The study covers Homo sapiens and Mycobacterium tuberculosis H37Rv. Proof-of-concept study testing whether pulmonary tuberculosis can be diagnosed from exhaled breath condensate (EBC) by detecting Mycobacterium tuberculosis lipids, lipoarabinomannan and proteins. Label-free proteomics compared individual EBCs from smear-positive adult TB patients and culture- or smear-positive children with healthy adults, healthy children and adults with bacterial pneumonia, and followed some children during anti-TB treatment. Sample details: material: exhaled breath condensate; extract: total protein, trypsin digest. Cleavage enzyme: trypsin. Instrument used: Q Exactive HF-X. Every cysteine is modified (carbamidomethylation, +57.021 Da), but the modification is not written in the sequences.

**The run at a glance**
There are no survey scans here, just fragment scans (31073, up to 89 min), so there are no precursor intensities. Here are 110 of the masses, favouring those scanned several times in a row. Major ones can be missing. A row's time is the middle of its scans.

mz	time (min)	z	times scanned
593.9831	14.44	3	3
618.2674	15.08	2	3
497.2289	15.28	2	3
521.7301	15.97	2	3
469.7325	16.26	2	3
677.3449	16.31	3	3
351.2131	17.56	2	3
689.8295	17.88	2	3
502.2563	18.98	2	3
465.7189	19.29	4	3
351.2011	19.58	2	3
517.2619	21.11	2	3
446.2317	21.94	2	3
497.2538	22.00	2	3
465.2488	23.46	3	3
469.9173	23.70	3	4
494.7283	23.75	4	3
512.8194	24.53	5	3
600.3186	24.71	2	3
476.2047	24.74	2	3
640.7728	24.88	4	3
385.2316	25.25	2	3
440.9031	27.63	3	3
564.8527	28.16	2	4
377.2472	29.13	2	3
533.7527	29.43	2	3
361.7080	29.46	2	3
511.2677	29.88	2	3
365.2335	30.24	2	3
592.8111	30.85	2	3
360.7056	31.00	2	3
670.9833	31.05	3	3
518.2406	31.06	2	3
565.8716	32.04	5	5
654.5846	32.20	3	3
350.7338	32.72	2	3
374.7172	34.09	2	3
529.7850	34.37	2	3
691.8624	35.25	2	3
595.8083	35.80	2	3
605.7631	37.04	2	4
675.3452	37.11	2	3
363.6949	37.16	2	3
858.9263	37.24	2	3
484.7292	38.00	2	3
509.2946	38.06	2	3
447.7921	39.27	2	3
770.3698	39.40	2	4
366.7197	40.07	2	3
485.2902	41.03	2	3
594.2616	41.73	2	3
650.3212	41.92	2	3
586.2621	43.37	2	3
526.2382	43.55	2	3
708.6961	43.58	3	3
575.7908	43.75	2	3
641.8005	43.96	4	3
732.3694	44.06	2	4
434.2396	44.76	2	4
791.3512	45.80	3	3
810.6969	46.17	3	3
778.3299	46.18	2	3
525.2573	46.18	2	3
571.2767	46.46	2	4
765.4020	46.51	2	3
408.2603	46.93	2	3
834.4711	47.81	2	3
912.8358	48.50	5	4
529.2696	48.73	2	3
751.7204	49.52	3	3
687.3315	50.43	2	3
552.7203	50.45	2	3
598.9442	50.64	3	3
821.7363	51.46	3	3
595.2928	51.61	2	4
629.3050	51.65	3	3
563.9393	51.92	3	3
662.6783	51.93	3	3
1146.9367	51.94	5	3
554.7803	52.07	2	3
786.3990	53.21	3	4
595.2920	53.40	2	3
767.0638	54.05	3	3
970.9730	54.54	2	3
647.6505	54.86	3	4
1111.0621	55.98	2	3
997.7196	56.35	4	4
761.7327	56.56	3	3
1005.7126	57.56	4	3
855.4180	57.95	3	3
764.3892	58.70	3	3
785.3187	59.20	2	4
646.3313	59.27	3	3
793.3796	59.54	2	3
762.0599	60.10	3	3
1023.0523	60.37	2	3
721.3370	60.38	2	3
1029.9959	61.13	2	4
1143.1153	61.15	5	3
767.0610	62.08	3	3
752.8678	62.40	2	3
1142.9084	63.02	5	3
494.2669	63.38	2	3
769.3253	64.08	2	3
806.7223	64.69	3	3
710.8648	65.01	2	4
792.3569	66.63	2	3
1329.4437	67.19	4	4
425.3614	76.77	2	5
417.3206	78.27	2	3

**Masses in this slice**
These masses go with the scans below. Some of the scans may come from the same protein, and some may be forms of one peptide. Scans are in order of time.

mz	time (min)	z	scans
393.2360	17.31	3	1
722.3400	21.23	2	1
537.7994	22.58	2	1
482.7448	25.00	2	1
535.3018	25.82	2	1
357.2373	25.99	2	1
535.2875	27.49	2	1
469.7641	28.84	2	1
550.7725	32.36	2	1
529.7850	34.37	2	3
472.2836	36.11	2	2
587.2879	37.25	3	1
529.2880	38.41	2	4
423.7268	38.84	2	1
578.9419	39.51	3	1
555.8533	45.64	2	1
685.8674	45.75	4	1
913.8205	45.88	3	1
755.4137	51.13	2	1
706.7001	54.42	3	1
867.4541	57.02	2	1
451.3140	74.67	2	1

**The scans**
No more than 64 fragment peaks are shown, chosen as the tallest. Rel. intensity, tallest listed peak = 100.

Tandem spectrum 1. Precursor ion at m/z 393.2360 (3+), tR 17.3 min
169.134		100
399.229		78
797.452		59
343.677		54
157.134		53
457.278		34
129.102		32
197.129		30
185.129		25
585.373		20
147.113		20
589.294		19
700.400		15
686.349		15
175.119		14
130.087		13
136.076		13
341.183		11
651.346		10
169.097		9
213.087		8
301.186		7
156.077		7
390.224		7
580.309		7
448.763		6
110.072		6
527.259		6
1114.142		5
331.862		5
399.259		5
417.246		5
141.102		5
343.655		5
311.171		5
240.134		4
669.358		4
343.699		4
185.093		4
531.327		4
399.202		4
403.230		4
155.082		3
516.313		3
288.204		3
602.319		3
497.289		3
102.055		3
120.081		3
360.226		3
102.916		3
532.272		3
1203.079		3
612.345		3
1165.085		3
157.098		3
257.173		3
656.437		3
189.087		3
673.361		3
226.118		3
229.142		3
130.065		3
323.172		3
Suggested sequence: LAPVPDKPAAAK
Certainty: 0.99
Protein: Possible transmembrane protein (Rv0426c, P96272, Mycobacterium tuberculosis)
Identified fragments:
y1: 147.113
y4: 360.226
y5: 457.278
y5^2: 229.142
y6: 585.373
y7: 700.400
y8: 797.452
y8^2: 399.229
y9^2: 448.763
y10^2: 497.289
y10^3: 331.862
b2: 185.129
y1-H2O: 129.102
y1-NH3: 130.087
y8-H2O^2: 390.224
a2: 157.134
AP-CO internal: 141.102
AP internal: 169.097
PV-CO internal: 169.134
PD-CO internal: 185.093
PV internal: 197.129
PD internal: 213.087
PAA internal: 240.134
PAAA internal: 311.171
PDK internal: 341.183
PDKPAA internal: 580.309

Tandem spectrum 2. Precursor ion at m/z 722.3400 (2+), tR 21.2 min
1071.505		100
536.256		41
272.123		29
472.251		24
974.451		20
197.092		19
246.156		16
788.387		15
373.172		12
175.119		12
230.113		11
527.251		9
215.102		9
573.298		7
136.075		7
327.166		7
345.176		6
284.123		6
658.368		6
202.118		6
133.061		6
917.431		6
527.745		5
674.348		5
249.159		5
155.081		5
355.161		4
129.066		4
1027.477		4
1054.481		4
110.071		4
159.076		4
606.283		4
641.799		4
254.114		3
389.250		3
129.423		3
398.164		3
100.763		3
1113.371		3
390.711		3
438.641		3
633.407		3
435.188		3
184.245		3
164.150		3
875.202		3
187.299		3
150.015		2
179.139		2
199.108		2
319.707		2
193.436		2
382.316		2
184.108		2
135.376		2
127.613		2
Suggested sequence: [+42.0106]-TAGTPGENTTPEAR
Certainty: 0.99
Protein: Possible two component system response transcriptional positive regulator PhoP (phoP, P71814, Mycobacterium tuberculosis)
Identified fragments:
y1: 175.119
y2: 246.156
y4: 472.251
y5: 573.298
y6: 674.348
y7: 788.387
y8: 917.431
y9: 974.451
y10: 1071.505
y10^2: 536.256
b2: 215.102
b3: 272.123
b4: 373.172
b6: 527.251
y10-NH3: 1054.481
y10-NH3^2: 527.745
y12-H2O^2: 606.283
y13-H2O^2: 641.799
b2-H2O: 197.092
b3-H2O: 254.114
b4-H2O: 355.161
a4: 345.176
AG internal: 129.066
PG internal: 155.081
GT internal: 159.076
TP internal: 199.108
AGT internal: 230.113
PGE internal: 284.123
AGTP internal: 327.166
PGEN internal: 398.164

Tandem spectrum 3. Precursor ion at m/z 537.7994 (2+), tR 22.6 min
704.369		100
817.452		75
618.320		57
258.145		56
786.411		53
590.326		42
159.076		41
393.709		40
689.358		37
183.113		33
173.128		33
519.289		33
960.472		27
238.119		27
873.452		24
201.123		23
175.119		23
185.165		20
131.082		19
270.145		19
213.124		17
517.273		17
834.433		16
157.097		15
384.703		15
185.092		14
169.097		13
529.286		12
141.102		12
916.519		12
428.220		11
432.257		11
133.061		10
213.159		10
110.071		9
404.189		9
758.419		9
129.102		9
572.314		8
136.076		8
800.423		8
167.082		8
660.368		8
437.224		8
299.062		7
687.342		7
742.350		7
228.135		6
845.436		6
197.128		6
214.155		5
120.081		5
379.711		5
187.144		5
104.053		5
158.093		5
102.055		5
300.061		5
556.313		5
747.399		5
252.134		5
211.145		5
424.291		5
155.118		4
Suggested sequence: SAVLNASSVAR
Certainty: 0.99
Protein: Chaperonin GroEL 1 (groEL1, P9WPE9, Mycobacterium tuberculosis)
Identified fragments:
y1: 175.119
y4: 432.257
y5: 519.289
y6: 590.326
y7: 704.369
y8: 817.452
y9: 916.519
b2: 159.076
b3: 258.145
b6: 556.313
y1-NH3: 158.093
y6-H2O: 572.314
y7-NH3: 687.342
y8-NH3: 800.423
a2: 131.082
p-NH3^2: 529.286

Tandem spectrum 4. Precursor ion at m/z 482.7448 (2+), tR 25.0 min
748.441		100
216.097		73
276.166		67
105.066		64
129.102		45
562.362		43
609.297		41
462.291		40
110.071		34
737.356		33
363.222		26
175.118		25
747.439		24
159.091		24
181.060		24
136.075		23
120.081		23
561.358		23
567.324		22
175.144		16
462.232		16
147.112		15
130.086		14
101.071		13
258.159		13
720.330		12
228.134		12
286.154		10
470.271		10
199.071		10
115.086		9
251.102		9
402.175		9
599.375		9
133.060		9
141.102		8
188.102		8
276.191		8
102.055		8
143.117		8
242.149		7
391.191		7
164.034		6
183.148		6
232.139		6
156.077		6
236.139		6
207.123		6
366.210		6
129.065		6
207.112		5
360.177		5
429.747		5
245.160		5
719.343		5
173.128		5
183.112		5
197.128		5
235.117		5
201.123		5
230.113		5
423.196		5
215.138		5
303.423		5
Suggested sequence: GGIQFADTR
Certainty: 0.99
Protein: Proteasome subunit alpha (prcA, P9WHU1, Mycobacterium tuberculosis)
Identified fragments:
y1: 175.118
y2: 276.166
y3: 391.191
y4: 462.232
y5: 609.297
y6: 737.356
b3: 228.134
y2-H2O: 258.159
y6-H2O: 719.343
y6-NH3: 720.330
y6-H2O^2: 360.177
immonium Q: 101.071
immonium F: 120.081

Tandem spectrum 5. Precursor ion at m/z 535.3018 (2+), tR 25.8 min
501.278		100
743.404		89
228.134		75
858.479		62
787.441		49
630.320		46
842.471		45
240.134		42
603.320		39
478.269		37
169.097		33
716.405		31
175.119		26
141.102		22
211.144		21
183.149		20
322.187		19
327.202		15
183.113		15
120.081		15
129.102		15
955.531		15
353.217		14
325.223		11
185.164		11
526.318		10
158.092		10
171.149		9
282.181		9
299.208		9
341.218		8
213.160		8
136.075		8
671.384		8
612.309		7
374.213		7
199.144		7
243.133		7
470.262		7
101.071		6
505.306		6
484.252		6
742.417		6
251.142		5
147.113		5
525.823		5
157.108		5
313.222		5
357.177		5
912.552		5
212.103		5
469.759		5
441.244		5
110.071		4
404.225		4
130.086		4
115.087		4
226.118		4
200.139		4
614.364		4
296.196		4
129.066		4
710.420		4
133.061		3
Suggested sequence: GAVVLEPATGR
Certainty: 0.99
Protein: Coenzyme A biosynthesis bifunctional protein CoaBC (coaBC, P9WNZ1, Mycobacterium tuberculosis)
Identified fragments:
y1: 175.119
y4: 404.225
y5: 501.278
y5^2: 251.142
y6: 630.320
y7: 743.404
y8: 842.471
b2: 129.066
b3: 228.134
b4: 327.202
y1-H2O: 157.108
y1-NH3: 158.092
y5-NH3: 484.252
y6-H2O: 612.309
a2: 101.071
a3: 200.139
a4: 299.208
PA-CO internal: 141.102
PA internal: 169.097
VV-CO internal: 171.149
VL-CO internal: 185.164
VV internal: 199.144
VL internal: 213.160
LE internal: 243.133

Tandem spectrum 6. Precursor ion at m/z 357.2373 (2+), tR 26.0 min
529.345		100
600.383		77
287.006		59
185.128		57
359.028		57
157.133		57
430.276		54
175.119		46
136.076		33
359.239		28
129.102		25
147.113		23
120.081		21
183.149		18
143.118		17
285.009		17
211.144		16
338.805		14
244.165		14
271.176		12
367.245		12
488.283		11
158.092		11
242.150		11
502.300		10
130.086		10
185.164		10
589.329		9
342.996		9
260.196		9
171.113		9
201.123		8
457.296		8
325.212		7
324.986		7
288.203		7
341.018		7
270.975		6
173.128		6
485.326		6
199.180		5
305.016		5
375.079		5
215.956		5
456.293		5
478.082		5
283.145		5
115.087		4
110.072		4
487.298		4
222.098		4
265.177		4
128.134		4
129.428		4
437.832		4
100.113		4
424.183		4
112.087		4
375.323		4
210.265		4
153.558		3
Suggested sequence: IAVAALR
Certainty: 0.95
Protein: Proteasome subunit alpha (prcA, P9WHU1, Mycobacterium tuberculosis)
Identified fragments:
y1: 175.119
y2: 288.203
y3: 359.239
y4: 430.276
y5: 529.345
y5^2: 265.177
y6: 600.383
b2: 185.128
y1-NH3: 158.092
y2-NH3: 271.176
a2: 157.133
AV-CO internal: 143.118
AV internal: 171.113
AVA internal: 242.150
immonium R-NH3: 112.087

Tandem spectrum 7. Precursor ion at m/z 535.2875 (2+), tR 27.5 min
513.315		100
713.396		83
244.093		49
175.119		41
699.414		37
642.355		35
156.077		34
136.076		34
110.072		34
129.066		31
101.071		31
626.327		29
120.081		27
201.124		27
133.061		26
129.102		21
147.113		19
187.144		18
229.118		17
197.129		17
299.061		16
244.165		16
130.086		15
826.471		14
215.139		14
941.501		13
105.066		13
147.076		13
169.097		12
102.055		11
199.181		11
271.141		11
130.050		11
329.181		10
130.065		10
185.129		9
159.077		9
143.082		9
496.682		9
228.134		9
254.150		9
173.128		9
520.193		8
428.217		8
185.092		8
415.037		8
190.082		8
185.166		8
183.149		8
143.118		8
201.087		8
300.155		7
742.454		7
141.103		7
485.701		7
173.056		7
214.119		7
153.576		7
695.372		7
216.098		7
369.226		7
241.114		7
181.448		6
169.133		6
Suggested sequence: GADLAEPQLR
Certainty: 0.99
Protein: histidine kinase (Rv3365c, Q93IG6, Mycobacterium tuberculosis)
Identified fragments:
y1: 175.119
y4: 513.315
y5: 642.355
y6: 713.396
y7: 826.471
y8: 941.501
b2: 129.066
b3: 244.093
b5: 428.217
a2: 101.071
a3: 216.098
ADL internal: 300.155
immonium E: 102.055

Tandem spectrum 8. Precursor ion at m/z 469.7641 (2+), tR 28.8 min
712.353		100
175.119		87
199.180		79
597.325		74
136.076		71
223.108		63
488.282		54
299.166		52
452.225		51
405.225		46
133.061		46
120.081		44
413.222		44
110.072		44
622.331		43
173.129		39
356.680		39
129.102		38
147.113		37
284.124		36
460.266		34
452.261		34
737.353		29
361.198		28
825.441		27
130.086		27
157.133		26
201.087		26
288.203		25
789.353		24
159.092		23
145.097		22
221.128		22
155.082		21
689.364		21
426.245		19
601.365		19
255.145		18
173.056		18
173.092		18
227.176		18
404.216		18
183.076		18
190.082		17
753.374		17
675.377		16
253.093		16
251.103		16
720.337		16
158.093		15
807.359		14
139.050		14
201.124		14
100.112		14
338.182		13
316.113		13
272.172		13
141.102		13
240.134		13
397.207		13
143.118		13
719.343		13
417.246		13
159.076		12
Suggested sequence: ILDHVWR
Certainty: 0.99
Protein: Possible two component system response transcriptional positive regulator PhoP (phoP, P71814, Mycobacterium tuberculosis)
Identified fragments:
y1: 175.119
y2: 361.198
y3: 460.266
y4: 597.325
y4^2: 299.166
y5: 712.353
y5^2: 356.680
y6: 825.441
y6^2: 413.222
b2: 227.176
b4^2: 240.134
y1-NH3: 158.093
y6-H2O^2: 404.216
a2: 199.180
immonium H: 110.072
immonium W: 159.092

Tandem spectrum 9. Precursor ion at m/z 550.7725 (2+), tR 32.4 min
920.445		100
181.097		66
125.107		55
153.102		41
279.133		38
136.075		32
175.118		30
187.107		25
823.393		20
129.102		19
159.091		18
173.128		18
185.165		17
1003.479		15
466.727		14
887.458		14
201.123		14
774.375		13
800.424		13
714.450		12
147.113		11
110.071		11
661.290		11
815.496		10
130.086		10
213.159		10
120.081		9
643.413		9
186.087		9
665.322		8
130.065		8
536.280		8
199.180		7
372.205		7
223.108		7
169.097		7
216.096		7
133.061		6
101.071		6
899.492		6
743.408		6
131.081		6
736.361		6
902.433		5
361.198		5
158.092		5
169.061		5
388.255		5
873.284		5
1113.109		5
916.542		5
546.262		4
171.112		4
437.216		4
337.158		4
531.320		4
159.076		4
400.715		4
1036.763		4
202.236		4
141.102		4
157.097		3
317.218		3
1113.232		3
Suggested sequence: unidentified

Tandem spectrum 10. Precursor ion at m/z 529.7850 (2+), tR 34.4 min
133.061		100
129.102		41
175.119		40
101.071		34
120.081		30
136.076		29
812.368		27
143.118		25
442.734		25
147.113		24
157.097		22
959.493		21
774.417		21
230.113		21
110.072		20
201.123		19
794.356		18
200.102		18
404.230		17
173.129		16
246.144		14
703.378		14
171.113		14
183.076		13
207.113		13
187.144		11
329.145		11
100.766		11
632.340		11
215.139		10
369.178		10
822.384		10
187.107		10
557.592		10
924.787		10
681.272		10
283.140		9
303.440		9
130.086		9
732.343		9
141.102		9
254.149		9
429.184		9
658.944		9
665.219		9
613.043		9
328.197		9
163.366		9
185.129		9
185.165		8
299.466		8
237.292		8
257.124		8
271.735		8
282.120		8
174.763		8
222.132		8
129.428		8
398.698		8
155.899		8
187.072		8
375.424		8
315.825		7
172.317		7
Suggested sequence: VGQAALDAWK
Certainty: 0.99
Protein: Lysine--tRNA ligase 1 (lysS1, P9WFU9, Mycobacterium tuberculosis)
Identified fragments:
y1: 147.113
y3: 404.230
y5: 632.340
y6: 703.378
y7: 774.417
y9: 959.493
b2: 157.097
y1-NH3: 130.086
y8-H2O^2: 442.734
a2: 129.102
GQA internal: 257.124
immonium Q: 101.071

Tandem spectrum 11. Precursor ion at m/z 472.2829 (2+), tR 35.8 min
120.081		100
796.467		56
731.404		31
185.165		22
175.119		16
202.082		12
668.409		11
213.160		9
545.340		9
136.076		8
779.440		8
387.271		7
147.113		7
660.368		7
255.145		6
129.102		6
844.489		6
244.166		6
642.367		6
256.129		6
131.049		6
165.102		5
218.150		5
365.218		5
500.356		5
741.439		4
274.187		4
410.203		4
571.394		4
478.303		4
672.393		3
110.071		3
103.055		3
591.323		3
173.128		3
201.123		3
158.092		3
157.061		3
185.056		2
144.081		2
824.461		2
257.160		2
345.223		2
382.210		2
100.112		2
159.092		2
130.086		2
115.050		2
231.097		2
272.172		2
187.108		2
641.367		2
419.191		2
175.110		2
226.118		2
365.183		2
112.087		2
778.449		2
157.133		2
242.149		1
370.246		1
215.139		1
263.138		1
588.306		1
Suggested sequence: VLADSIGLR
Certainty: 0.99
Protein: histidine kinase (Rv3365c, Q93IG6, Mycobacterium tuberculosis)
Identified fragments:
y1: 175.119
y3: 345.223
y5: 545.340
y6: 660.368
y7: 731.404
y8: 844.489
b2: 213.160
y1-NH3: 158.092
a2: 185.165
immonium R-NH3: 112.087

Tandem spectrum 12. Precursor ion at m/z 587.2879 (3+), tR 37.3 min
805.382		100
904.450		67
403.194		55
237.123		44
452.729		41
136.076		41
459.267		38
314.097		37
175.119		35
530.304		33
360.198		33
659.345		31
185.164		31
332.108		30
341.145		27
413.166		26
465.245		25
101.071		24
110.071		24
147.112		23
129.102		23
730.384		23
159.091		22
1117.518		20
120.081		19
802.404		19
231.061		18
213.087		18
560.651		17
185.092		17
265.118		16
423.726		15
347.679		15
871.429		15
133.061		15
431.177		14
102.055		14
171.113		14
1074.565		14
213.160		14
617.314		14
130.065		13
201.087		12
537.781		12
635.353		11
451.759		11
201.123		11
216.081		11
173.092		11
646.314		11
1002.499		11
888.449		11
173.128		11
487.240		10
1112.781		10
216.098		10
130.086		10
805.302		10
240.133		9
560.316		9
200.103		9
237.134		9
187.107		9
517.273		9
Suggested sequence: DDTVIVDGGGTAEAVANR
Certainty: 0.99
Protein: Chaperonin GroEL 1 (groEL1, P9WPE9, Mycobacterium tuberculosis)
Identified fragments:
y1: 175.119
y3: 360.198
y4: 459.267
y5: 530.304
y6: 659.345
y7: 730.384
y9: 888.449
y11: 1002.499
y12: 1117.518
b2: 231.061
b3: 332.108
b4: 431.177
y9-NH3: 871.429
b3-H2O: 314.097
b4-H2O: 413.166
GGT internal: 216.098
immonium E: 102.055

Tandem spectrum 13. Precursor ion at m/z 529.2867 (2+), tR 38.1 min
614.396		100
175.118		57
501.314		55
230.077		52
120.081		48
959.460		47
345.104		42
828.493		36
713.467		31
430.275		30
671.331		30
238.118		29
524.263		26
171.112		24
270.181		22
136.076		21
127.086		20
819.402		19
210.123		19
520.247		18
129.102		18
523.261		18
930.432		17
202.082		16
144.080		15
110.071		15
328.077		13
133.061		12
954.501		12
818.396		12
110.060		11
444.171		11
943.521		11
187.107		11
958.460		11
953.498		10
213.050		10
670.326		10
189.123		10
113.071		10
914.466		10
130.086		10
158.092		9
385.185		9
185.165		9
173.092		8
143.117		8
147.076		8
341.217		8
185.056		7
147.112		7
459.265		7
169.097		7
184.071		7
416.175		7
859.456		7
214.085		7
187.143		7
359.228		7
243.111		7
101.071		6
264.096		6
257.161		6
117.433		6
Suggested sequence: NDDVLAGVVR
Certainty: 0.99
Protein: Coenzyme A biosynthesis bifunctional protein CoaBC (coaBC, P9WNZ1, Mycobacterium tuberculosis)
Identified fragments:
y1: 175.118
y4: 430.275
y5: 501.314
y6: 614.396
y7: 713.467
y8: 828.493
y9: 943.521
b2: 230.077
b3: 345.104
b4: 444.171
y1-NH3: 158.092
y2-NH3: 257.161
b2-NH3: 213.050
b3-NH3: 328.077
a2: 202.082
a4: 416.175
VLAG internal: 341.217

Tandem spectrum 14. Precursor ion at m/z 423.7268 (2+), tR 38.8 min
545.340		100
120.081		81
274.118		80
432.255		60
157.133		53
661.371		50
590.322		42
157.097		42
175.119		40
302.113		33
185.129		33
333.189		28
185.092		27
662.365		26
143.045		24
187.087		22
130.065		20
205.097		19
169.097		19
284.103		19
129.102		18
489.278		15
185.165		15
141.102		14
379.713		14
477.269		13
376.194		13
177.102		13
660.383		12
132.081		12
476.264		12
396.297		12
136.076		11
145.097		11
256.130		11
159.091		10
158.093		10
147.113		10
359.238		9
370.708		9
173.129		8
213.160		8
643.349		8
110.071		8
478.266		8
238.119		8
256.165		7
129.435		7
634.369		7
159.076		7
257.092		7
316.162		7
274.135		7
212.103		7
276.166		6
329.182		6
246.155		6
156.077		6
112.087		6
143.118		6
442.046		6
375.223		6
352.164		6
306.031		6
Suggested sequence: DWLVSAR
Certainty: 0.99
Protein: Ribonuclease VapC10 (vapC10, P9WFA7, Mycobacterium tuberculosis)
Identified fragments:
y1: 175.119
y2: 246.155
y3: 333.189
y4: 432.255
y5: 545.340
b2: 302.113
y1-NH3: 158.093
y3-NH3: 316.162
b2-H2O: 284.103
a2: 274.118
immonium R-NH3: 112.087
immonium W: 159.091

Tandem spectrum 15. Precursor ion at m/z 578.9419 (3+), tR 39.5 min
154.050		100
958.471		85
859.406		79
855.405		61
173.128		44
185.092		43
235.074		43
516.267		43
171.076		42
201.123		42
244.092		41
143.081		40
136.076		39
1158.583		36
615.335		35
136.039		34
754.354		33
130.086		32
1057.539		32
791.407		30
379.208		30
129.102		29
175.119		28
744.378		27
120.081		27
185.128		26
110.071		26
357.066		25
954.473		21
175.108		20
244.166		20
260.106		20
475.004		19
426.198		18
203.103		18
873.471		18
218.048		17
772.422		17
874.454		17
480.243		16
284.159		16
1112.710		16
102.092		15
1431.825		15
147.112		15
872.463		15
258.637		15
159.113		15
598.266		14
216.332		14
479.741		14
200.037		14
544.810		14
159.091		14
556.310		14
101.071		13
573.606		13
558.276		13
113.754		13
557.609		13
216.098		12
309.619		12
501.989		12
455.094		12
Suggested sequence: SM[+15.9949]GDAVTVVDEVHGFR
Certainty: 0.99
Protein: Dye-decolorizing peroxidase (dyp, I6Y4U9, Mycobacterium tuberculosis)
Identified fragments:
y1: 175.119
y3: 379.208
y4: 516.267
y4^2: 258.637
y5: 615.335
y6: 744.378
y7: 859.406
y8: 958.471
y8^2: 479.741
y9: 1057.539
y10: 1158.583
b2: 235.074
b2-CH4SO: 171.076
p-CH4SO^3: 557.609
GDA internal: 244.092
immonium H: 110.071
immonium F: 120.081
y8^2 13C: 480.243

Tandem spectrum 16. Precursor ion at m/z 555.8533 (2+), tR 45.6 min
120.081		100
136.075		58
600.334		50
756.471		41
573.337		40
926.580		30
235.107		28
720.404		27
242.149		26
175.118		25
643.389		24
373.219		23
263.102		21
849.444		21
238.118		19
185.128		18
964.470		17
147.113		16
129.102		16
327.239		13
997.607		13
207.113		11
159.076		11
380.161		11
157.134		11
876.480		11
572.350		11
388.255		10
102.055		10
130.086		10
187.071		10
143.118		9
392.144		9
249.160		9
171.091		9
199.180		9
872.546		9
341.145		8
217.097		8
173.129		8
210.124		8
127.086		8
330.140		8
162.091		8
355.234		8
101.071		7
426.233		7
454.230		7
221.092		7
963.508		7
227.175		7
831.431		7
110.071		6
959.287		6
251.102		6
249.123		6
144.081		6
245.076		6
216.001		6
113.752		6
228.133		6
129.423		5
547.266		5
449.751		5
Suggested sequence: IAGILAVQAVR
Certainty: 0.99
Protein: GDP-L-fucose synthase (epiA, P71791, Mycobacterium tuberculosis)
Identified fragments:
y1: 175.118
y5: 572.350
y6: 643.389
y7: 756.471
y9: 926.580
y10: 997.607
b2: 185.128
b3: 242.149
b4: 355.234
a2: 157.134
a4: 327.239
immonium Q: 101.071
Probably mixed in: FDEFSLPTR, 2+, precursor 556.27. Ions: b2 263.102, y3 373.219, b3 392.144, y5 573.337, y6 720.404, y7 849.444, y8 964.470

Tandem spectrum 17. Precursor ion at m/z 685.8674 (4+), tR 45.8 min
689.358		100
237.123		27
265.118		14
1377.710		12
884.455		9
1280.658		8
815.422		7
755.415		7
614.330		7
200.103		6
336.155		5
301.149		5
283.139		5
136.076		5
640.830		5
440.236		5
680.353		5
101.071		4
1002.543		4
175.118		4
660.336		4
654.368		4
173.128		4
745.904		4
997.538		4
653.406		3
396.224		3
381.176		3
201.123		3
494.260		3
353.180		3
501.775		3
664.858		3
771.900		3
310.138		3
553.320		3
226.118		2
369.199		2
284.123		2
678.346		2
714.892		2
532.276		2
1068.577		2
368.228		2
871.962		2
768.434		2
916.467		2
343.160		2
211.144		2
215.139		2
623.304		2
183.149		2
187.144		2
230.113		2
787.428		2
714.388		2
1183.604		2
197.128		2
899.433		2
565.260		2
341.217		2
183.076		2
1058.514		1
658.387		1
Suggested sequence: none found

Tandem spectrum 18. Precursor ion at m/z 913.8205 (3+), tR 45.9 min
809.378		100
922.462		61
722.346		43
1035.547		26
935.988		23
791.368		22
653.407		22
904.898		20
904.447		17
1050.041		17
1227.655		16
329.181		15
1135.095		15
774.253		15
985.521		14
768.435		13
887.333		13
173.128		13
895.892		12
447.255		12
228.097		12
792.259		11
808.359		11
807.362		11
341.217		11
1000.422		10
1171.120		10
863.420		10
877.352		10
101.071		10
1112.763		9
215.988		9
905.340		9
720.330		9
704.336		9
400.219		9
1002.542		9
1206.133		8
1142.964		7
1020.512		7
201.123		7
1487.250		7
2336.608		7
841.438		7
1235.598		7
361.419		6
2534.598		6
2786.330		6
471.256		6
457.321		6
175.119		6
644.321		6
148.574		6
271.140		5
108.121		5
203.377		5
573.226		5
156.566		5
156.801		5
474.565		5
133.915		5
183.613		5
Suggested sequence: SLQAAGLEVGAISDVTPQPHN[+0.9840]GVRPPK
Certainty: 0.90
Protein: Small ribosomal subunit protein uS11 (rpsK, P9WH65, Mycobacterium tuberculosis)
Identified fragments:
y3: 341.217
y6: 653.407
y7: 768.435
y9: 1002.542
y11: 1227.655
y18^2: 935.988
y19^2: 985.521
y20^2: 1050.041
y22^2: 1135.095
y24^2: 1206.133
b2: 201.123
b3: 329.181
b4: 400.219
b5: 471.256
a2: 173.128
QAA internal: 271.140
immonium Q: 101.071

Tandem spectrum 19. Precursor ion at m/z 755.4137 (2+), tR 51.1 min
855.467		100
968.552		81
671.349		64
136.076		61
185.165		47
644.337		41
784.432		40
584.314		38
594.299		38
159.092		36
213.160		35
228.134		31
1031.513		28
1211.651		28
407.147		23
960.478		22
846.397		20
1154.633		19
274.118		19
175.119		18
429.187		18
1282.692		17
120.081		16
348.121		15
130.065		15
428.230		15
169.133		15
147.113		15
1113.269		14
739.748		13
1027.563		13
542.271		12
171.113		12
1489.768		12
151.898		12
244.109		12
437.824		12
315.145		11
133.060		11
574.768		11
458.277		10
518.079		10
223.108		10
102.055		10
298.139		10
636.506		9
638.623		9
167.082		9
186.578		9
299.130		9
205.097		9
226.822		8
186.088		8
Suggested sequence: LNAGWIAISPSPQR
Certainty: 0.99
Protein: Conserved protein (Rv3079c, I6XG43, Mycobacterium tuberculosis)
Identified fragments:
y1: 175.119
y5: 584.314
y6: 671.349
y7: 784.432
y8: 855.467
y9: 968.552
y10: 1154.633
y11: 1211.651
y12: 1282.692
b2: 228.134
b5: 542.271
NA internal: 186.088
GW internal: 244.109
AGW internal: 315.145
AGWI internal: 428.230
NAGW internal: 429.187
immonium W: 159.092

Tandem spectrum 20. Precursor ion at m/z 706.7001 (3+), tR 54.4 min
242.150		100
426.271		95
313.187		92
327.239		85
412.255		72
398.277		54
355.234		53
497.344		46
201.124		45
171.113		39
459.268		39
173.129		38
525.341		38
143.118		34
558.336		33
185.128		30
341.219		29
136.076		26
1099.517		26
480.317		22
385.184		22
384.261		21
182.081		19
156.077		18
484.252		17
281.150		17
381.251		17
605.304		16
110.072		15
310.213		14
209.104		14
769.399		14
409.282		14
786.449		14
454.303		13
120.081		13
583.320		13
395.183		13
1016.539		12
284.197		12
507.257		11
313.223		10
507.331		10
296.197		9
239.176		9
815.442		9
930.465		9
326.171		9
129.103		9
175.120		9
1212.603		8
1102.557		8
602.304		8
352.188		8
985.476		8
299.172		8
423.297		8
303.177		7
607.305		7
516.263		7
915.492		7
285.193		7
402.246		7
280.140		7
Suggested sequence: AAHPDLPIDTATEDIVGVAGR
Certainty: 0.90
Protein: Lysine--tRNA ligase 1 (lysS1, P9WFU9, Mycobacterium tuberculosis)
Identified fragments:
y1: 175.120
y3: 303.177
y4: 402.246
y5: 459.268
y6: 558.336
y8: 786.449
y9: 915.492
y10: 1016.539
b3: 280.140
b6: 605.304
b8: 815.442
b9: 930.465
b10^2: 516.263
b11: 1102.557
b12^2: 602.304
b10-H2O^2: 507.257
immonium H: 110.072

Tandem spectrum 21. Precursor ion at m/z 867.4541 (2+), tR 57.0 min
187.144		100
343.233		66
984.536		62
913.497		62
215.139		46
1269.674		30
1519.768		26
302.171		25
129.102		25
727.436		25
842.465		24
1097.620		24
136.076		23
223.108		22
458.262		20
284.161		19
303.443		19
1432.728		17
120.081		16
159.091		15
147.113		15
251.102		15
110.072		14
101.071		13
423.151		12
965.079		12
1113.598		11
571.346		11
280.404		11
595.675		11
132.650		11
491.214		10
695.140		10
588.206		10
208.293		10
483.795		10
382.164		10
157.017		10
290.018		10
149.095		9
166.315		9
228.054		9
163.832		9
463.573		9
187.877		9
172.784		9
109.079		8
Suggested sequence: TLSYGDLAADGVIDPVK
Certainty: 0.99
Protein: Chaperonin GroEL 1 (groEL1, P9WPE9, Mycobacterium tuberculosis)
Identified fragments:
y1: 147.113
y3: 343.233
y4: 458.262
y5: 571.346
y7: 727.436
y8: 842.465
y9: 913.497
y10: 984.536
y11: 1097.620
y13: 1269.674
y14: 1432.728
y15: 1519.768
b2: 215.139
b3: 302.171
y1-H2O: 129.102
b3-H2O: 284.161
a2: 187.144
SY-CO internal: 223.108
SY internal: 251.102
SYGD internal: 423.151
immonium Y: 136.076

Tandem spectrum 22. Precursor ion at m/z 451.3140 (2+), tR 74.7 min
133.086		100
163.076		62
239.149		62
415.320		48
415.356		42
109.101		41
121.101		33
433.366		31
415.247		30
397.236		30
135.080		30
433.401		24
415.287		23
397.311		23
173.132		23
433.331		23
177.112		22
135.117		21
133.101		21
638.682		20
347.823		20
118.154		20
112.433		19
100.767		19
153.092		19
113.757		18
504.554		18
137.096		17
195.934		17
Suggested sequence: none found

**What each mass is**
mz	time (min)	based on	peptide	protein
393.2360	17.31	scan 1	LAPVPDKPAAAK	Possible transmembrane protein (P96272)
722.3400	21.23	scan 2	[+42.0106]-TAGTPGENTTPEAR	phoP
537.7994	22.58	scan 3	SAVLNASSVAR	groEL1
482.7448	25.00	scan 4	GGIQFADTR	prcA
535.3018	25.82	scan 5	GAVVLEPATGR	coaBC
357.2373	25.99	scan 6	IAVAALR	prcA
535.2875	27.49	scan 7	GADLAEPQLR	histidine kinase (Q93IG6)
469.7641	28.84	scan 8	ILDHVWR	phoP
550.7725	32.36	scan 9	unassigned	-
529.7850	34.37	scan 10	VGQAALDAWK	lysS1
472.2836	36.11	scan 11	VLADSIGLR	histidine kinase (Q93IG6)
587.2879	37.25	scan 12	DDTVIVDGGGTAEAVANR	groEL1
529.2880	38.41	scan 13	NDDVLAGVVR	coaBC
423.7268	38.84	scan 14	DWLVSAR	vapC10
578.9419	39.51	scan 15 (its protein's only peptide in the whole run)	SM[+15.9949]GDAVTVVDEVHGFR	dyp (rests on one peptide)
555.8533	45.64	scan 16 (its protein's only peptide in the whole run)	IAGILAVQAVR	epiA (rests on one peptide)
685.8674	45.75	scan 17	unassigned	-
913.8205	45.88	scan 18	SLQAAGLEVGAISDVTPQPHN[+0.9840]GVRPPK	rpsK
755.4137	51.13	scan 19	LNAGWIAISPSPQR	Conserved protein (I6XG43)
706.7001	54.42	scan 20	AAHPDLPIDTATEDIVGVAGR	lysS1
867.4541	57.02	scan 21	TLSYGDLAADGVIDPVK	groEL1
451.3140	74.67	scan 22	unassigned	-

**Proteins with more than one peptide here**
- Scans 2 and 8: 2 peptides of Possible two component system response transcriptional positive regulator PhoP (phoP, P71814, Mycobacterium tuberculosis). These scans cover residues 9-22 and 198-204 of its 247 residues.
- Scans 3, 12 and 21: 3 peptides of Chaperonin GroEL 1 (groEL1, P9WPE9, Mycobacterium tuberculosis). These scans cover residues 326-343, 482-498 and 502-512 of its 539 residues.
- Scans 4 and 6: 2 peptides of Proteasome subunit alpha (prcA, P9WHU1, Mycobacterium tuberculosis). These scans cover residues 77-85 and 183-189 of its 248 residues.
- Scans 5 and 13: 2 peptides of Coenzyme A biosynthesis bifunctional protein CoaBC (coaBC, P9WNZ1, Mycobacterium tuberculosis). These scans cover residues 146-156 and 311-320 of its 418 residues.
- Scans 7 and 11: 2 peptides of histidine kinase (Rv3365c, Q93IG6, Mycobacterium tuberculosis). These scans cover residues 154-162 and 217-226 of its 876 residues.
- Scans 10 and 20: 2 peptides of Lysine--tRNA ligase 1 (lysS1, P9WFU9, Mycobacterium tuberculosis). These scans cover residues 47-67 and 99-108 of its 505 residues.